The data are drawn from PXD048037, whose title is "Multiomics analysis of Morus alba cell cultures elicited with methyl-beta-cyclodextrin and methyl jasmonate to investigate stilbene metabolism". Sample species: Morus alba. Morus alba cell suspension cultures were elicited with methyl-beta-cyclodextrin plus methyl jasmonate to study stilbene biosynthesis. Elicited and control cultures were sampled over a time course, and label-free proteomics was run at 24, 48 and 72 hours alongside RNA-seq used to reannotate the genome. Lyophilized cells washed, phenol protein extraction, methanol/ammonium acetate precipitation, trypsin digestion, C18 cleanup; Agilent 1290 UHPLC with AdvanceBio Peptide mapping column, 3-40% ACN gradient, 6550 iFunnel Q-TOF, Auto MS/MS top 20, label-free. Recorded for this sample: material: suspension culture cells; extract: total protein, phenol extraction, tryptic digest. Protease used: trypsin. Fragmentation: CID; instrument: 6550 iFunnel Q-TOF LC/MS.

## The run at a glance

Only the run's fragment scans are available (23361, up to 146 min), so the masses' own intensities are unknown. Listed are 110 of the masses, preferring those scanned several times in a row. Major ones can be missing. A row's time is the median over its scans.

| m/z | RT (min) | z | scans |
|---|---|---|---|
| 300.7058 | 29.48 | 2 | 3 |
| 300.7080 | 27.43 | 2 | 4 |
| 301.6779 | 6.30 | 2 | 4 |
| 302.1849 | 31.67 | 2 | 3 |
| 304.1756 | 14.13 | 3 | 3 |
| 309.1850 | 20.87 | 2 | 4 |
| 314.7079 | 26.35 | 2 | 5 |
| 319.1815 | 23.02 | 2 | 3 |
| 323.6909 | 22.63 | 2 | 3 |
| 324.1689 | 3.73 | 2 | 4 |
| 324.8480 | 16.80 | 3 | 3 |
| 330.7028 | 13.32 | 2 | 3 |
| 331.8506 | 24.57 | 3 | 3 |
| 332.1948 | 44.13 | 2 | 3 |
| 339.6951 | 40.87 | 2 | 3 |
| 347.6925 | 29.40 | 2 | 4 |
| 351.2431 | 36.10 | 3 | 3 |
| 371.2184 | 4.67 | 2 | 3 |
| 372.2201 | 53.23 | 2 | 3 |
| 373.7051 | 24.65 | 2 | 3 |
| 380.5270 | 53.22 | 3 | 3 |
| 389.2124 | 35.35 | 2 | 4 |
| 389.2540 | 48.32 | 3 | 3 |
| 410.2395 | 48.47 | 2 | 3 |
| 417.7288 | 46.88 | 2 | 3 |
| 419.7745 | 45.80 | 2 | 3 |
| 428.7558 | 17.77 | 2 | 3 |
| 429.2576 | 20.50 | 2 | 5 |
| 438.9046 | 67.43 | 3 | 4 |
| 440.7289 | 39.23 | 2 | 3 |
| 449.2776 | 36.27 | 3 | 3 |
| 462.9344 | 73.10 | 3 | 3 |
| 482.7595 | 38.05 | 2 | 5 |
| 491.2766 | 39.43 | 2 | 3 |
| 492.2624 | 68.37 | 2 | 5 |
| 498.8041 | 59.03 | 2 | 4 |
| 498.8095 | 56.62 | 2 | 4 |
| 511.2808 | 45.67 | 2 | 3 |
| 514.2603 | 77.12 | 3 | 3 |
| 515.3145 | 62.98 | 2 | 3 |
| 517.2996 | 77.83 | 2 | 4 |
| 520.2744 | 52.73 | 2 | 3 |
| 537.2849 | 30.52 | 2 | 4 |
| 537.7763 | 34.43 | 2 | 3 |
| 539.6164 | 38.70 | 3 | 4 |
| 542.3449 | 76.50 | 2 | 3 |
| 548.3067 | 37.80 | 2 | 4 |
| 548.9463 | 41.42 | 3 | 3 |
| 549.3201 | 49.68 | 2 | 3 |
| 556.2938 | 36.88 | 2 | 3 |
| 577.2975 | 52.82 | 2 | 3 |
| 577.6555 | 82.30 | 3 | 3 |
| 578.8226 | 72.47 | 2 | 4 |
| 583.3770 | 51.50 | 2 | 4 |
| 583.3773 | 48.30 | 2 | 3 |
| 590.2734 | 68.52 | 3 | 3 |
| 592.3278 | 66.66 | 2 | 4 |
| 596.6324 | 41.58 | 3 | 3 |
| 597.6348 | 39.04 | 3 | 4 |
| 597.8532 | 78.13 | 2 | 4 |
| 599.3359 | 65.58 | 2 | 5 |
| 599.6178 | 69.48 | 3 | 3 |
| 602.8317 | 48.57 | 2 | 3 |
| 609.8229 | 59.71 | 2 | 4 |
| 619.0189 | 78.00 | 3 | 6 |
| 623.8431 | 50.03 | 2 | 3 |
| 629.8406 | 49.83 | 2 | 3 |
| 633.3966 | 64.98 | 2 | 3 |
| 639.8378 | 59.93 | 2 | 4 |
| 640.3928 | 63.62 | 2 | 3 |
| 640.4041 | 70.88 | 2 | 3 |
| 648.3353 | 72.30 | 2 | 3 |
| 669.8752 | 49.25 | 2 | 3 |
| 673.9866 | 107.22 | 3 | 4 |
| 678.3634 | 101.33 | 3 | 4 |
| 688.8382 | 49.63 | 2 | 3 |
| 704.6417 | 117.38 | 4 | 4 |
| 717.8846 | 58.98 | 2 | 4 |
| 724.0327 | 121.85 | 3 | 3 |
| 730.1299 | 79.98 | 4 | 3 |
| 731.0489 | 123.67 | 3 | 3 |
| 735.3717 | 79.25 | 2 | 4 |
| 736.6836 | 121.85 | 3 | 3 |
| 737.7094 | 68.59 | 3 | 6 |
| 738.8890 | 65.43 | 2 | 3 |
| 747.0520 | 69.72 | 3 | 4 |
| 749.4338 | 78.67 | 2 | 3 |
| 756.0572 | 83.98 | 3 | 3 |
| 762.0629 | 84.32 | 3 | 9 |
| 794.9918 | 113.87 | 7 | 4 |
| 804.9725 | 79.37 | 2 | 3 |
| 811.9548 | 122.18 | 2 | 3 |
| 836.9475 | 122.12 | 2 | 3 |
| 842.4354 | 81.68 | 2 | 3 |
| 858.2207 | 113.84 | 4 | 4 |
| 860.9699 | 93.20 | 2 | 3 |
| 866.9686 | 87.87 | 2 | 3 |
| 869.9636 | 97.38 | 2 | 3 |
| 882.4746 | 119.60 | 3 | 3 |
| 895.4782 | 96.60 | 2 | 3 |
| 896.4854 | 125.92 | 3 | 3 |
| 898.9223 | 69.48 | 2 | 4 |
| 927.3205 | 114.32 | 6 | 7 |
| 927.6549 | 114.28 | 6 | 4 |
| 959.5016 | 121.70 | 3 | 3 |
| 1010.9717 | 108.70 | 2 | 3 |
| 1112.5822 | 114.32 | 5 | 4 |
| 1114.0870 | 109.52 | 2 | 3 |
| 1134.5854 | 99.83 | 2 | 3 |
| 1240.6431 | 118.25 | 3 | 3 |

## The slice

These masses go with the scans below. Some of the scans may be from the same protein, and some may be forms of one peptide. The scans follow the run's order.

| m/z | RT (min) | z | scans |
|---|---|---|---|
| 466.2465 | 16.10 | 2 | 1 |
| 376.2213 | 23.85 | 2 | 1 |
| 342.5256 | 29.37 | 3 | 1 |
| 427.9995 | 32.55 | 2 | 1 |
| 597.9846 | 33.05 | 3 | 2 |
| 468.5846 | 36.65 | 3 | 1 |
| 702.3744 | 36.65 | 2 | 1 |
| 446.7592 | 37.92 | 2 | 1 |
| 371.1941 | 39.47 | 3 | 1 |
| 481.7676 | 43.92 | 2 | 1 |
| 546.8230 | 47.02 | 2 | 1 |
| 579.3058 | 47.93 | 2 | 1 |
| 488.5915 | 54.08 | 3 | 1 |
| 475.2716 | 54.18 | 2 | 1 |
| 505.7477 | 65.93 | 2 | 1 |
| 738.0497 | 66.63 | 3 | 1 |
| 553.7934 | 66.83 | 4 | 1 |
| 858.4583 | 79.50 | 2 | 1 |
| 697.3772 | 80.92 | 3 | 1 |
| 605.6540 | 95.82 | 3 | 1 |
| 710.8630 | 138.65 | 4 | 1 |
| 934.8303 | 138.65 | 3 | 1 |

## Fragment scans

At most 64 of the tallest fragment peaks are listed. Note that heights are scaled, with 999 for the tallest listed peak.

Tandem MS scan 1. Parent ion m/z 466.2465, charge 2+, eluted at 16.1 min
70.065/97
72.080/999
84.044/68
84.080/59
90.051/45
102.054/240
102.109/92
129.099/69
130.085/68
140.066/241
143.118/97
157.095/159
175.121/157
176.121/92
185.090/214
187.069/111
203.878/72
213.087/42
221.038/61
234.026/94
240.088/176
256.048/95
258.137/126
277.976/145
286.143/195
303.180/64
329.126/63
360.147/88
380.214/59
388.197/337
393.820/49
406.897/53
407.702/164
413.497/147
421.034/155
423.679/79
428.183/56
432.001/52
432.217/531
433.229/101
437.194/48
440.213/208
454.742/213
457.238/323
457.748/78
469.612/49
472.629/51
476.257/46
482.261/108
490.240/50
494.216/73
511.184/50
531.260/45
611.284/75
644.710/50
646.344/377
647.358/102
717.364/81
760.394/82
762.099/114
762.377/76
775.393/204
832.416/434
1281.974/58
Leading candidate: VGETLEQR
ID confidence: 0.98
Assignments:
175.121: y1
303.180: y2
432.217: y3
646.344: y5
775.393: y6
388.197: y6++
832.416: y7
157.095: b2
286.143: b3
407.702: y7-H2O++
482.261: b5-H2O
457.238: precursor-H2O++
72.080: imm. V
84.044: imm. E-H2O
102.054: imm. E

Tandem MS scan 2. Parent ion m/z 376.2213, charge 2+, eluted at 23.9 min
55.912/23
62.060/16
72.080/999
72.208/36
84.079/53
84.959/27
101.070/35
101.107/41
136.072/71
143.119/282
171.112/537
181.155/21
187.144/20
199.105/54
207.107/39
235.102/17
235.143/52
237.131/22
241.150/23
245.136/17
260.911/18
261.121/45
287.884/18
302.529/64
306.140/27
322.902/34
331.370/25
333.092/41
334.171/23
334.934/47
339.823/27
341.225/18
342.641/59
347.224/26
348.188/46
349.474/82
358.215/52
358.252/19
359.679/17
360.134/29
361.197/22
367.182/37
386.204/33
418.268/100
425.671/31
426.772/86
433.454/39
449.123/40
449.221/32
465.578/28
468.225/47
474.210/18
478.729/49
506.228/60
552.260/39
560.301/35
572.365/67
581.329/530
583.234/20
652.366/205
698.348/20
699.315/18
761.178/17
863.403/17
Leading candidate: VAYALSK
ID confidence: 0.80
Assignments:
347.224: y3
418.268: y4
581.329: y5
652.366: y6
171.112: b2
334.171: b3
143.119: a2
348.188: internal YAL
72.080: imm. V
101.107: imm. K

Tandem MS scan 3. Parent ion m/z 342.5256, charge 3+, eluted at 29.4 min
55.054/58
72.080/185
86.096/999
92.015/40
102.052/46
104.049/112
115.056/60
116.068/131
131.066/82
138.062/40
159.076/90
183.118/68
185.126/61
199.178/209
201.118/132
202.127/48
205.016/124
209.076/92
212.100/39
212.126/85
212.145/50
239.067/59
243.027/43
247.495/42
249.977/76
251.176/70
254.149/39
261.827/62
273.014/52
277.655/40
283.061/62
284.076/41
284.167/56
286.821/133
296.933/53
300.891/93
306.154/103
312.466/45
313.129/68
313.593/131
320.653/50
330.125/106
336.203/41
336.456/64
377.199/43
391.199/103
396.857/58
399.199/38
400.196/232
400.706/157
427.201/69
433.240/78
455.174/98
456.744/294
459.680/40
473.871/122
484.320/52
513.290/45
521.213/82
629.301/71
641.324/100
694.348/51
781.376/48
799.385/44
Leading candidate: ILSAELDHK
ID confidence: 0.90
Assignments:
284.167: y2
399.199: y3
641.324: y5
799.385: y7
400.196: y7++
456.744: y8++
694.348: y6-H2O
781.376: y7-H2O
391.199: y7-H2O++
199.178: a2
86.096: imm. L/I

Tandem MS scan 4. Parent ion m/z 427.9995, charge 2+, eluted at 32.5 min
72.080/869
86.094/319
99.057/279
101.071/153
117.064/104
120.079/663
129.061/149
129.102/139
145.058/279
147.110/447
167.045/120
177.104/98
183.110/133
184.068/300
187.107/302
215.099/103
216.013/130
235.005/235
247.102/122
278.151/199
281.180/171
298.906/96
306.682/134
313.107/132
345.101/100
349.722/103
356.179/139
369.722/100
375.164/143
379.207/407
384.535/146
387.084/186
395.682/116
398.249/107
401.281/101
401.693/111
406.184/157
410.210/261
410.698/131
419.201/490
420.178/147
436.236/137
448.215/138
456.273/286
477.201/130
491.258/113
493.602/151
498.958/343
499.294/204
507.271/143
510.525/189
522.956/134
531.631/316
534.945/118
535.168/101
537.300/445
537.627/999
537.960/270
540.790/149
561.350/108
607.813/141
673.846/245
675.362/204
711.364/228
Leading candidate: no peptide assigned

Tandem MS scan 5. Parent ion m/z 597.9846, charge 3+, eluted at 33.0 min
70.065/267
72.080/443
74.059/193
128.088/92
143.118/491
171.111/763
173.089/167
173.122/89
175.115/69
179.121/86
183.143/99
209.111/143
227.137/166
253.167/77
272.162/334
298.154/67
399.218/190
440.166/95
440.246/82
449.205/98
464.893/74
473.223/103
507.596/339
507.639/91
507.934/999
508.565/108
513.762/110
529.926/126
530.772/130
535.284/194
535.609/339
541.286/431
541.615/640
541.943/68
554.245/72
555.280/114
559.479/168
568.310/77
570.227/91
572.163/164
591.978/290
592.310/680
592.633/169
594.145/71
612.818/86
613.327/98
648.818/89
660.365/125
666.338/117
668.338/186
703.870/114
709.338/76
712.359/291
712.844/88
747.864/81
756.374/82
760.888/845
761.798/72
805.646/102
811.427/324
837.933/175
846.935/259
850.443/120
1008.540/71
Leading candidate: VATPAQAQEVHDELRK
ID confidence: 0.99
Assignments:
74.059: y1++
660.365: y5
399.218: y6++
612.818: y10++
712.359: y12++
760.888: y13++
507.596: y13+++
811.427: y14++
846.935: y15++
171.111: b2
272.162: b3
440.246: b5
568.310: b6
668.338: y11-NH3++
837.933: y15-H2O++
143.118: a2
591.978: precursor-H2O+++
592.310: precursor-NH3+++
70.065: imm. P
72.080: imm. V

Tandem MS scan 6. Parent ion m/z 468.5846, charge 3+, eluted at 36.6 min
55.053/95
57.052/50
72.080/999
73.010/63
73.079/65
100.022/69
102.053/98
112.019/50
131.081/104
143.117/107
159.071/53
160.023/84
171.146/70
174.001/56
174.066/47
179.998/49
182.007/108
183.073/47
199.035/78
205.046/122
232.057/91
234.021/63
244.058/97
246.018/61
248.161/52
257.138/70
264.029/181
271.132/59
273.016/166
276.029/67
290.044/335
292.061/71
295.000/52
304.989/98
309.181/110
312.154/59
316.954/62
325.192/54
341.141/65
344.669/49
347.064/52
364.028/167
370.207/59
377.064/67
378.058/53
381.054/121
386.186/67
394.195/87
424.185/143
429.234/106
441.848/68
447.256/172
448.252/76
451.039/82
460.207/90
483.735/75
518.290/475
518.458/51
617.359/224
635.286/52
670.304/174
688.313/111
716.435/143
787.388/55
Leading candidate: EAGTTVEVVAAQTK
ID confidence: 0.90
Assignments:
248.161: y2
447.256: y4
518.290: y5
617.359: y6
309.181: y6++
716.435: y7
460.207: b5
688.313: b7
787.388: b8
183.073: b2-H2O
341.141: b4-H2O
670.304: b7-H2O
102.053: a1
370.207: internal VAAQ
429.234: internal TVEV
72.080: imm. V

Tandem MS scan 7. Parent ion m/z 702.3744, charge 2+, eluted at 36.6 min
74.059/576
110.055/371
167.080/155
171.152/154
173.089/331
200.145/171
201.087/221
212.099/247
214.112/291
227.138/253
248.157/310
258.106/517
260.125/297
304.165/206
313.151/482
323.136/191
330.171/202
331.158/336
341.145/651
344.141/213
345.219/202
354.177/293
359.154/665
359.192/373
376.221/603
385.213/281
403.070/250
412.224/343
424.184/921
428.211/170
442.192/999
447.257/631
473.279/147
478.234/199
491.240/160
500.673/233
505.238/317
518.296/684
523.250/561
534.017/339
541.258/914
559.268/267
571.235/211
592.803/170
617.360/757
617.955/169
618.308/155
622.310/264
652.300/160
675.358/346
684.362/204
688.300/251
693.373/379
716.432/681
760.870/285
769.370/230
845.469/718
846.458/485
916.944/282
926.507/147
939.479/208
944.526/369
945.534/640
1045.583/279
Same neutral mass as scan 6, in a different charge state and at about the same time. Shared peaks include that scan's y2, y4, y5, y6 and y7.
Leading candidate: EAGTTVEVVAAQTK
ID confidence: 0.99
Assignments:
248.157: y2
376.221: y3
447.257: y4
518.296: y5
617.360: y6
716.432: y7
845.469: y8
944.526: y9
1045.583: y10
201.087: b2
258.106: b3
359.154: b4
559.268: b6
359.192: y3-NH3
341.145: b4-H2O
442.192: b5-H2O
541.258: b6-H2O
769.370: b8-H2O
939.479: b10-H2O
173.089: a2
331.158: a4
693.373: precursor-H2O++
260.125: internal GTT
74.059: imm. T

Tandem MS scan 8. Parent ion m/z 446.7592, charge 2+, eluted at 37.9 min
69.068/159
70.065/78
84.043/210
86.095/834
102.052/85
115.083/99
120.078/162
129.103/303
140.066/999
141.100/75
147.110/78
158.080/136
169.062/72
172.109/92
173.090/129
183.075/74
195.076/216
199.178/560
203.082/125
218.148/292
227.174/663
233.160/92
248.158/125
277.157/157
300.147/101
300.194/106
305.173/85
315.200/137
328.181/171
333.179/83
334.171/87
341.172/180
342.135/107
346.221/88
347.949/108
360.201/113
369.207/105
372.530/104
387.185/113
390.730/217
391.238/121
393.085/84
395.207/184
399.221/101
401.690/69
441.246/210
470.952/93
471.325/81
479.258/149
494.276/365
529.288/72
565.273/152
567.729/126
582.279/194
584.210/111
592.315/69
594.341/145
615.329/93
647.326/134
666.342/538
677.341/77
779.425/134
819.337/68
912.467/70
Leading candidate: ILYAVDAK
ID confidence: 0.90
Assignments:
147.110: y1
218.148: y2
333.179: y3
666.342: y6
779.425: y7
227.174: b2
199.178: a2
86.095: imm. L/I

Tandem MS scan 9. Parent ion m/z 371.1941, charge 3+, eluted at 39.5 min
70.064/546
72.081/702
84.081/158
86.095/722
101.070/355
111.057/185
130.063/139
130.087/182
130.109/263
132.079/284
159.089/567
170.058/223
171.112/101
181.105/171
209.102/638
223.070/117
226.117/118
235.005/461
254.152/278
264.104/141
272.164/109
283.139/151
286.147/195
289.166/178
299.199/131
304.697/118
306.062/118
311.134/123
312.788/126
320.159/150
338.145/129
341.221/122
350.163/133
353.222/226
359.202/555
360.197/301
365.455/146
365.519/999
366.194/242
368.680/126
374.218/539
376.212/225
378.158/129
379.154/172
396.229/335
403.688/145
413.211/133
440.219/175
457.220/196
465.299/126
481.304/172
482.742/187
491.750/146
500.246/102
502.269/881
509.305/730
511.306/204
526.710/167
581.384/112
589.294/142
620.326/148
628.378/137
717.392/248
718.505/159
Leading candidate: WAHPPFSAAK
ID confidence: 0.80
Assignments:
376.212: y4
717.392: y7
359.202: y7++
589.294: b5
368.680: b6++
130.087: y1-NH3
272.164: y3-NH3
286.147: b5-H2O++
365.519: precursor-NH3+++
500.246: internal PPFSA
70.064: imm. P
84.081: imm. K-NH3
159.089: imm. W

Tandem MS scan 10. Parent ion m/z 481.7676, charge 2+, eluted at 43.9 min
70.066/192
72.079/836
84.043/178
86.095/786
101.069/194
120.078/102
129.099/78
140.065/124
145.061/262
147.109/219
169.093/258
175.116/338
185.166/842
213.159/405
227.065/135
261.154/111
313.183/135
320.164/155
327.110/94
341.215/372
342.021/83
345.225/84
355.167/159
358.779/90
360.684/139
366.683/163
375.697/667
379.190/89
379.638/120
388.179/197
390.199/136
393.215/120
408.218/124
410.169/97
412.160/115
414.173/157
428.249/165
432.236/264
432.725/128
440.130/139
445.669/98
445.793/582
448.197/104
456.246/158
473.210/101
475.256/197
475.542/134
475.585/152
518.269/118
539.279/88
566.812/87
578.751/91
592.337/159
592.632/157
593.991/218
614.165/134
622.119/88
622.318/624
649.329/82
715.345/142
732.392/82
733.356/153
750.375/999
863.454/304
Leading candidate: VLQDVFNK
ID confidence: 0.98
Assignments:
261.154: y2
408.218: y3
622.318: y5
750.375: y6
375.697: y6++
863.454: y7
432.236: y7++
213.159: b2
341.215: b3
456.246: b4
733.356: y6-NH3
366.683: y6-H2O++
185.166: a2
428.249: a4
72.079: imm. V
84.043: imm. Q-NH3
86.095: imm. L/I
101.069: imm. Q
120.078: imm. F

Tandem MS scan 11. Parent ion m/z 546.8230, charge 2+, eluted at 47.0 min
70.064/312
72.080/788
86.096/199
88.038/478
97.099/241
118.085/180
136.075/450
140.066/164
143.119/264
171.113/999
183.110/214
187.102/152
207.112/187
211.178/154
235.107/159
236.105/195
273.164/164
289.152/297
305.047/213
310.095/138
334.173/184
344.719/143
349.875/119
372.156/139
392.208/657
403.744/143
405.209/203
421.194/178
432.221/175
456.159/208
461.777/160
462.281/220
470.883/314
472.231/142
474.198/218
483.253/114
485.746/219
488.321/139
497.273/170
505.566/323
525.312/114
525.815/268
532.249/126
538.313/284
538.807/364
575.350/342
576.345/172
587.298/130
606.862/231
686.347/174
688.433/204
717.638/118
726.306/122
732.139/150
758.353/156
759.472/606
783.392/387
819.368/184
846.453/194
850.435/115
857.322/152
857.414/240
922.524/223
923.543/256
Leading candidate: VAYALSKGLK[Carbamyl]
ID confidence: 0.75
Alternatives: VAYALSK[Carbamyl]GLK - 0.10
Assignments (first sequence):
488.321: y4
575.350: y5
688.433: y6
344.719: y6++
759.472: y7
922.524: y8
461.777: y8++
171.113: b2
334.173: b3
405.209: b4
143.119: a2
538.313: precursor-NH3++
72.080: imm. V
86.096: imm. L/I
136.075: imm. Y

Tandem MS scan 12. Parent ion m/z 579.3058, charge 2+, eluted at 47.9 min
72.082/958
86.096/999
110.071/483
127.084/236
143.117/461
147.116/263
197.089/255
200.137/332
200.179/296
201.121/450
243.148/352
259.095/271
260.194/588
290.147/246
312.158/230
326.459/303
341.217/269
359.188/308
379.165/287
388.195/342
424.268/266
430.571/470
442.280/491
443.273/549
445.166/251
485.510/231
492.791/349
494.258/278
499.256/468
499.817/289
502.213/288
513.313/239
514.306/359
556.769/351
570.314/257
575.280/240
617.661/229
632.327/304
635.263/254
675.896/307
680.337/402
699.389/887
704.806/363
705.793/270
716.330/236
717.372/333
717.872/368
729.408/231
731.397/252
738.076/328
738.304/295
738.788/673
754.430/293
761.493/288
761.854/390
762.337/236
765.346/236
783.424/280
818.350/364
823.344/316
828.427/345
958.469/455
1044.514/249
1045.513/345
Leading candidate: ISEEWAPAVR
ID confidence: 0.90
Assignments:
442.280: y4
513.313: y5
699.389: y6
828.427: y7
1044.514: y9
201.121: b2
716.330: b6
424.268: y4-H2O
312.158: b3-H2O
72.082: imm. V
86.096: imm. L/I

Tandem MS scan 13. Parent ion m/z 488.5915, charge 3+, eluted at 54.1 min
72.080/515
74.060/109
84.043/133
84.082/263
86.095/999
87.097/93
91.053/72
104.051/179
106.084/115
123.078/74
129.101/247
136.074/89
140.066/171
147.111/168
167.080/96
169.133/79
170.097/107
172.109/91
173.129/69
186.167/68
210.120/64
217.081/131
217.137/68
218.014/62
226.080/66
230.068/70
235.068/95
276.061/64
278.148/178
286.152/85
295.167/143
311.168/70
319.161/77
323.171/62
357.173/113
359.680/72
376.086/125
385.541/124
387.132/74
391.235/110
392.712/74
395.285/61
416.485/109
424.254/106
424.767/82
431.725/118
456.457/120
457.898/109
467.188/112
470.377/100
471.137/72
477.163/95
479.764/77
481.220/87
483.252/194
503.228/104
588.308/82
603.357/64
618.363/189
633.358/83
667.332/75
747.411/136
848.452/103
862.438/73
Leading candidate: VKC[Carbamidomethyl]DLTENLIMK
ID confidence: 0.99
Assignments:
147.111: y1
74.060: y1++
278.148: y2
391.235: y3
618.363: y5
747.411: y6
848.452: y7
503.228: b4
129.101: y1-H2O
357.173: internal ENL
72.080: imm. V
84.043: imm. E-H2O
86.095: imm. L/I
104.051: imm. M

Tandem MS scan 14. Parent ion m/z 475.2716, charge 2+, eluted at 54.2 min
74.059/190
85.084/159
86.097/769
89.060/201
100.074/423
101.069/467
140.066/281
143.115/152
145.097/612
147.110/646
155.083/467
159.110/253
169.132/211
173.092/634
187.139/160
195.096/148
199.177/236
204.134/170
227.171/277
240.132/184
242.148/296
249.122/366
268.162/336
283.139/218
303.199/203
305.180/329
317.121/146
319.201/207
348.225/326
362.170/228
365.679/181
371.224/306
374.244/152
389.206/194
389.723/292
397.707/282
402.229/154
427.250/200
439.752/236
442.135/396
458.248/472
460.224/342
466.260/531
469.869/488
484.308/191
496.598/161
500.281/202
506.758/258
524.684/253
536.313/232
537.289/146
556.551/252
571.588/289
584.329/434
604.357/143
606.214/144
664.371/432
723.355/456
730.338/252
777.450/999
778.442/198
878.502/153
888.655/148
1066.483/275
Leading candidate: ATLQFLEK
ID confidence: 0.98
Assignments:
147.110: y1
536.313: y4
664.371: y5
777.450: y6
878.502: y7
439.752: y7++
173.092: b2
371.224: y3-H2O
155.083: b2-H2O
268.162: b3-H2O
145.097: a2
466.260: precursor-H2O++
74.059: imm. T
86.097: imm. L/I

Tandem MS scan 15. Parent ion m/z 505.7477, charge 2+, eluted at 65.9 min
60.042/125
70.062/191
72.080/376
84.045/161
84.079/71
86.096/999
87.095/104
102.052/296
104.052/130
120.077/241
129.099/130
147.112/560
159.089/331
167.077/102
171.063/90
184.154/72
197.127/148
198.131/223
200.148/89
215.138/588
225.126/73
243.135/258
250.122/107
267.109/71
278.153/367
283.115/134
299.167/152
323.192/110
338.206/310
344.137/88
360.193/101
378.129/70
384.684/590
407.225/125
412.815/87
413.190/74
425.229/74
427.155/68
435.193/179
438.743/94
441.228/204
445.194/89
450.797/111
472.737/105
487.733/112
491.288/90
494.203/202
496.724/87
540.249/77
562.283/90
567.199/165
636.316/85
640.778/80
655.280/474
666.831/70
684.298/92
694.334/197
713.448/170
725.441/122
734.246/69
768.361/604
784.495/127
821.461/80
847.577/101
Leading candidate: EILDDFMK
ID confidence: 0.99
Assignments:
147.112: y1
278.153: y2
425.229: y3
540.249: y4
655.280: y5
768.361: y6
384.684: y6++
441.228: y7++
243.135: b2
225.126: b2-H2O
338.206: b3-H2O
215.138: a2
378.129: internal DDF
84.045: imm. E-H2O
86.096: imm. L/I
104.052: imm. M

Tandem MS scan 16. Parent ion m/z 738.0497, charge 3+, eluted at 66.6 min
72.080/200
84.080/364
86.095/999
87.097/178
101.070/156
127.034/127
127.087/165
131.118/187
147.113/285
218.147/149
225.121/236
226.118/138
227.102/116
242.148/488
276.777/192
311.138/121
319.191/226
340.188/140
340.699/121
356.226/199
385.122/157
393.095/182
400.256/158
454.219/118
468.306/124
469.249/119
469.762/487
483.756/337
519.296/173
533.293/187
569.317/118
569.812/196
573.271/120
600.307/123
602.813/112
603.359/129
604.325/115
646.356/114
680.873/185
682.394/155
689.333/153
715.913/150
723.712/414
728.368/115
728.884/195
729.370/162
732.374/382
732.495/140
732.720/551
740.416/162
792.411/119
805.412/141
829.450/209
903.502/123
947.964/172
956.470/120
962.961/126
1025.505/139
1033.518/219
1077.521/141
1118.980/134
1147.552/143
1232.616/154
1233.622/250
Leading candidate: SLLRPDFHVAAQNC[Carbamidomethyl]WVK[Carbamyl]K
ID confidence: 0.35
Assignments:
147.113: y1
603.359: y4
1147.552: y9
682.394: b6
829.450: b7
483.756: b8++
533.293: b9++
604.325: b11++
805.412: b14++
947.964: b16++
1033.518: b17++
400.256: y3-NH3
732.374: precursor-NH3+++
242.148: internal VAA
72.080: imm. V
84.080: imm. K-NH3
86.095: imm. L/I
101.070: imm. Q
87.097: imm. L/I isotope

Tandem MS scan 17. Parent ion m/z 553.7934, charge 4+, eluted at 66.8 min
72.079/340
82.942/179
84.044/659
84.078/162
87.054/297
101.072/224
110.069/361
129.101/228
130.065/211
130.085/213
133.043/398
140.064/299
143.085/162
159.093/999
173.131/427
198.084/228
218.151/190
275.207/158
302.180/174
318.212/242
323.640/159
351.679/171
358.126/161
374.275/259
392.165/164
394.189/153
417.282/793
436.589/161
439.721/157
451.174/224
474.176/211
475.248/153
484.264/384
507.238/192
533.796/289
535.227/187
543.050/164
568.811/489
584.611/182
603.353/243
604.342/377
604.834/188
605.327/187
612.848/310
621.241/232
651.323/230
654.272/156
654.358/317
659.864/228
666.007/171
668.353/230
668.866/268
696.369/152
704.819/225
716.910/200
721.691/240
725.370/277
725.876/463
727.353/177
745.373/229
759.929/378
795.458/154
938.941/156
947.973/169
Leading candidate: SLLRPDFHVAAQNC[Carbamidomethyl]WVK[Carbamyl]K
ID confidence: 0.35
Assignments:
318.212: y2
417.282: y3
603.353: y4
302.180: y4++
568.811: b10++
604.342: b11++
668.353: b12++
725.370: b13++
947.973: b16++
129.101: y1-H2O
130.085: y1-NH3
475.248: b8-NH3++
173.131: a2
474.176: internal AQNC[Carbamidomethyl]
72.079: imm. V
84.044: imm. Q-NH3
87.054: imm. N
110.069: imm. H
133.043: imm. C(cam)
159.093: imm. W
725.876: b13++ isotope

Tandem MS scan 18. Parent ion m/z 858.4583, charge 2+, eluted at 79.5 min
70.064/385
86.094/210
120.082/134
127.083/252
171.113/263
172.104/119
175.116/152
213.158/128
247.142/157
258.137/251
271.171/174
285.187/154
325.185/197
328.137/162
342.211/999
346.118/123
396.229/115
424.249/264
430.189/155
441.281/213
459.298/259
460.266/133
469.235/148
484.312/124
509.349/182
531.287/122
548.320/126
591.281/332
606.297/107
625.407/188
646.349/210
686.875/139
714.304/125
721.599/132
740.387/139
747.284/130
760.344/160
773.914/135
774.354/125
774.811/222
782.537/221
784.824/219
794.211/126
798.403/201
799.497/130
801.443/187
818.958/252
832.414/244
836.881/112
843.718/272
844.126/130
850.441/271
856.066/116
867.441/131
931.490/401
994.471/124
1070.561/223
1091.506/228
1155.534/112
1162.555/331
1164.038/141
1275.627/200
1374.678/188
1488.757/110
Against scan 1, the neutral mass is about 784.42 Da heavier. Recurring here: scan 1's y1, y5 and y7. Shifted by that mass: that scan's b3 to 1070.561 (b10 here).
Leading candidate: GLK[Carbamyl]VIAC[Carbamidomethyl]VGETLEQR
ID confidence: 0.80
Alternatives: [Carbamyl]-GLKVIAC[Carbamidomethyl]VGETLEQR - 0.05
Assignments (first sequence):
175.116: y1
646.349: y5
832.414: y7
931.490: y8
1091.506: y9
1162.555: y10
1275.627: y11
1374.678: y12
171.113: b2
342.211: b3
441.281: b4
625.407: b6
1070.561: b10
325.185: b3-NH3
424.249: b4-NH3
86.094: imm. L/I

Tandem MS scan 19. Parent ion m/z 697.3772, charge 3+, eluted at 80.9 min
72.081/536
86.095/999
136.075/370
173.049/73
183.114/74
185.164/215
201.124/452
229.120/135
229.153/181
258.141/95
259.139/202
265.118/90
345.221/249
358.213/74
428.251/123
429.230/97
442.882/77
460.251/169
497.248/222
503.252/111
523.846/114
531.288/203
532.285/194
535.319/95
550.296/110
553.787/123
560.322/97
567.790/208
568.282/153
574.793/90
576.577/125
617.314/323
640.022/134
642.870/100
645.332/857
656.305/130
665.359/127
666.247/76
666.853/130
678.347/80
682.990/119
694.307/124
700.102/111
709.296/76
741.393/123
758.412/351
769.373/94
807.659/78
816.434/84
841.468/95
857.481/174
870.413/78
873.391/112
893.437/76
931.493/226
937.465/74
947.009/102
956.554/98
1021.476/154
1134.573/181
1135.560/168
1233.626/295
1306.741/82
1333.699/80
Leading candidate: DIYTGDKVEIVVLNADGIR
ID confidence: 0.99
Assignments:
345.221: y3
460.251: y4
531.288: y5
645.332: y6
758.412: y7
857.481: y8
956.554: y9
535.319: y10++
931.493: y17++
229.120: b2
1021.476: b9
1134.573: b10
567.790: b10++
1233.626: b11
617.314: b11++
666.853: b12++
741.393: y7-NH3
841.468: y16-NH3++
893.437: b17-NH3++
201.124: a2
265.118: internal YT
72.081: imm. V
86.095: imm. L/I
136.075: imm. Y

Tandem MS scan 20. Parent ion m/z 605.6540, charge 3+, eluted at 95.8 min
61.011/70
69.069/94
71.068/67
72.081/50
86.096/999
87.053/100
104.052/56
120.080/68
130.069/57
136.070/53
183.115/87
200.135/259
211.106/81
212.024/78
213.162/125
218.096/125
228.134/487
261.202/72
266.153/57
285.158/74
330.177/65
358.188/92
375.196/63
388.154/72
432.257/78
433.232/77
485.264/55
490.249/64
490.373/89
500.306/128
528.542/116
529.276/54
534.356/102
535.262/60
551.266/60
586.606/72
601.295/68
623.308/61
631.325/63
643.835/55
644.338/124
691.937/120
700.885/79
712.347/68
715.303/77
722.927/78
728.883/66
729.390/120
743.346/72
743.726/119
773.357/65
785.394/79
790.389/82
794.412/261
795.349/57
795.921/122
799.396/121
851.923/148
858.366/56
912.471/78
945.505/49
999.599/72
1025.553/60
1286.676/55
Leading candidate: LNMGLNFILSAELDHK
ID confidence: 0.90
Assignments:
712.347: y6
799.396: y7
912.471: y8
1025.553: y9
1286.676: y11
643.835: y11++
728.883: y13++
794.412: y14++
228.134: b2
529.276: b5
790.389: b7
623.308: y5-H2O
785.394: y14-H2O++
211.106: b2-NH3
773.357: b7-NH3
200.135: a2
86.096: imm. L/I
104.052: imm. M
120.080: imm. F

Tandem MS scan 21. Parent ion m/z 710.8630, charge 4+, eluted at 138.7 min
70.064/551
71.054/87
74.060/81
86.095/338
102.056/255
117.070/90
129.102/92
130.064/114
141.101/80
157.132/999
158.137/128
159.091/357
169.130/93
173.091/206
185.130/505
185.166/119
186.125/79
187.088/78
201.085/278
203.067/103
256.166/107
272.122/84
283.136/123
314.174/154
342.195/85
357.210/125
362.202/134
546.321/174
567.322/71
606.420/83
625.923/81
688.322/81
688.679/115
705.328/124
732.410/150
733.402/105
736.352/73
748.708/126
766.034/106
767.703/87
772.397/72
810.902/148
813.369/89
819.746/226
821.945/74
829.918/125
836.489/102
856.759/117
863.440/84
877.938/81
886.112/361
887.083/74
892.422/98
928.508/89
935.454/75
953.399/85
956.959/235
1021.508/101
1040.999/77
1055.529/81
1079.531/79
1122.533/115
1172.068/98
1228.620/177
Leading candidate: AIAELVSDWTNVVLAYEPVWAIGTGK with a potassium ion in place of a proton (+37.956 Da) (unlocalised)
ID confidence: 0.40
Assignments:
74.060: y1++
362.202: y4
546.321: y6
732.410: y7
928.508: y9
877.938: y16++
1021.508: y18++
1122.533: y20++
1172.068: y21++
1228.620: y22++
185.130: b2
256.166: b3
129.102: y1-H2O
173.091: y4-NH3++
157.132: a2
201.085: internal AE
203.067: internal SD
70.064: imm. P
86.095: imm. L/I
102.056: imm. E
159.091: imm. W

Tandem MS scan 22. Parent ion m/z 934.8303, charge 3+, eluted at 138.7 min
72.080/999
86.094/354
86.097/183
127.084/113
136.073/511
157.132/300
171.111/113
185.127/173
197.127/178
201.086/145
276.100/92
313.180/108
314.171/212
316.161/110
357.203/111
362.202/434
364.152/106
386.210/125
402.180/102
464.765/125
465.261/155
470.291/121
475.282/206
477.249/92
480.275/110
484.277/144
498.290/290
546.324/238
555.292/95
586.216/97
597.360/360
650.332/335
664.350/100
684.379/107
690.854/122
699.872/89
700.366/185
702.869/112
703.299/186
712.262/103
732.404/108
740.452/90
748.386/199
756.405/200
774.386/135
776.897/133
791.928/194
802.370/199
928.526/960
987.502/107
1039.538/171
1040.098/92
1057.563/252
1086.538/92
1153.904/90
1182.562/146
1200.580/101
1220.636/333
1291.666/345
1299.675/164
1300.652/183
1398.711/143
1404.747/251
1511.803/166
Leading candidate: AIAELVSDWTNVVLAYEPVWAIGTGK
ID confidence: 0.99
Assignments:
362.202: y4
475.282: y5
546.324: y6
732.404: y7
928.526: y9
464.765: y9++
1057.563: y10
1220.636: y11
1291.666: y12
1404.747: y13
702.869: y13++
185.127: b2
498.290: b5
597.360: b6
684.379: b7
1086.538: b10
1200.580: b11
1299.675: b12
1398.711: b13
1511.803: b14
1039.538: y10-H2O
1300.652: y24-H2O++
480.275: b5-H2O
1182.562: b11-H2O
157.132: a2
171.111: internal IG
197.127: internal PV
201.086: internal AE
314.171: internal IAE
72.080: imm. V
86.097: imm. L/I
136.073: imm. Y

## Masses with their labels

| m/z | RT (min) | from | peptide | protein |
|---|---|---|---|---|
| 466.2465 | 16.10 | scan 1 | VGETLEQR | Triosephosphate isomerase, cytosolic (W9S728) |
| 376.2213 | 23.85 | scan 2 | VAYALSK (uncertain) | Triosephosphate isomerase, cytosolic (W9S728), if the peptide is right |
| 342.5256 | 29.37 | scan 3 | ILSAELDHK | Mitochondrial import receptor subunit TOM40-1-like protein (W9RWE4) |
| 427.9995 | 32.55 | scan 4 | unassigned | - |
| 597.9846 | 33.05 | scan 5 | VATPAQAQEVHDELRK | Triosephosphate isomerase, cytosolic (W9S728) |
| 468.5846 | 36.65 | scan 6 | EAGTTVEVVAAQTK | Triosephosphate isomerase, cytosolic (W9S728) |
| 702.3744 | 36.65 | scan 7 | EAGTTVEVVAAQTK | Triosephosphate isomerase, cytosolic (W9S728) |
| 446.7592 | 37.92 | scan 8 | ILYAVDAK | Protein ATEB1 homolog 2 (W9QQ60) |
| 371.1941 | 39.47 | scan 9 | WAHPPFSAAK (uncertain) | Peptidase M20 dimerisation domain-containing protein (W9QVS6), if the peptide is right |
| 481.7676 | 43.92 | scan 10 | VLQDVFNK | Protein ATEB1 homolog 2 (W9QQ60) |
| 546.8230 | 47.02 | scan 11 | VAYALSKGLK[Carbamyl] (site uncertain) | Triosephosphate isomerase, cytosolic (W9S728) |
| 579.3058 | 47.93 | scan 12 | ISEEWAPAVR | Peptidase M20 dimerisation domain-containing protein (W9QVS6) |
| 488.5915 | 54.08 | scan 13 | VKC[Carbamidomethyl]DLTENLIMK | Mitochondrial import receptor subunit TOM40-1-like protein (W9RWE4) |
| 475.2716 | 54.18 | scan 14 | ATLQFLEK | T-complex protein 1 subunit zeta (W9SBA0) |
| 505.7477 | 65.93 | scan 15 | EILDDFMK | Trihelix transcription factor GT-3b (W9RYU5) |
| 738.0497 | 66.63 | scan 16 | SLLRPDFHVAAQNC[Carbamidomethyl]WVK[Carbamyl]K (only a guess) | Triosephosphate isomerase, cytosolic (W9S728), if the peptide is right |
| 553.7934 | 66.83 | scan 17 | SLLRPDFHVAAQNC[Carbamidomethyl]WVK[Carbamyl]K (only a guess) | Triosephosphate isomerase, cytosolic (W9S728), if the peptide is right |
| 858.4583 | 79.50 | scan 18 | GLK[Carbamyl]VIAC[Carbamidomethyl]VGETLEQR (site uncertain) | Triosephosphate isomerase, cytosolic (W9S728) |
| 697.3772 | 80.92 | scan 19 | DIYTGDKVEIVVLNADGIR | Proteasome subunit beta (W9QSD8) |
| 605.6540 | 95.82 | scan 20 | LNMGLNFILSAELDHK | Mitochondrial import receptor subunit TOM40-1-like protein (W9RWE4) |
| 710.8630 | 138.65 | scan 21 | AIAELVSDWTNVVLAYEPVWAIGTGK, carrying a potassium ion in place of a proton (+37.956 Da) at an undetermined site (only a guess) | Triosephosphate isomerase, cytosolic (W9S728), if the peptide is right |
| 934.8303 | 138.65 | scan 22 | AIAELVSDWTNVVLAYEPVWAIGTGK | Triosephosphate isomerase, cytosolic (W9S728) |

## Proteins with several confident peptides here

- Scans 1, 5, 6, 7, 11, 18 and 22: 6 peptides of Triosephosphate isomerase, cytosolic (L484_010743, W9S728, Morus notabilis). These scans cover residues 114-191 of its 254 residues. Scans 2, 16, 17 and 21 may belong here too.
- Scans 3, 13 and 20: 3 peptides of Mitochondrial import receptor subunit TOM40-1-like protein (L484_021734, W9RWE4, Morus notabilis). These scans cover residues 116-127 and 276-291 of its 305 residues.
- Scans 8 and 10: 2 peptides of Protein ATEB1 homolog 2 (L484_005306, W9QQ60, Morus notabilis). These scans cover residues 76-83 and 242-249 of its 277 residues.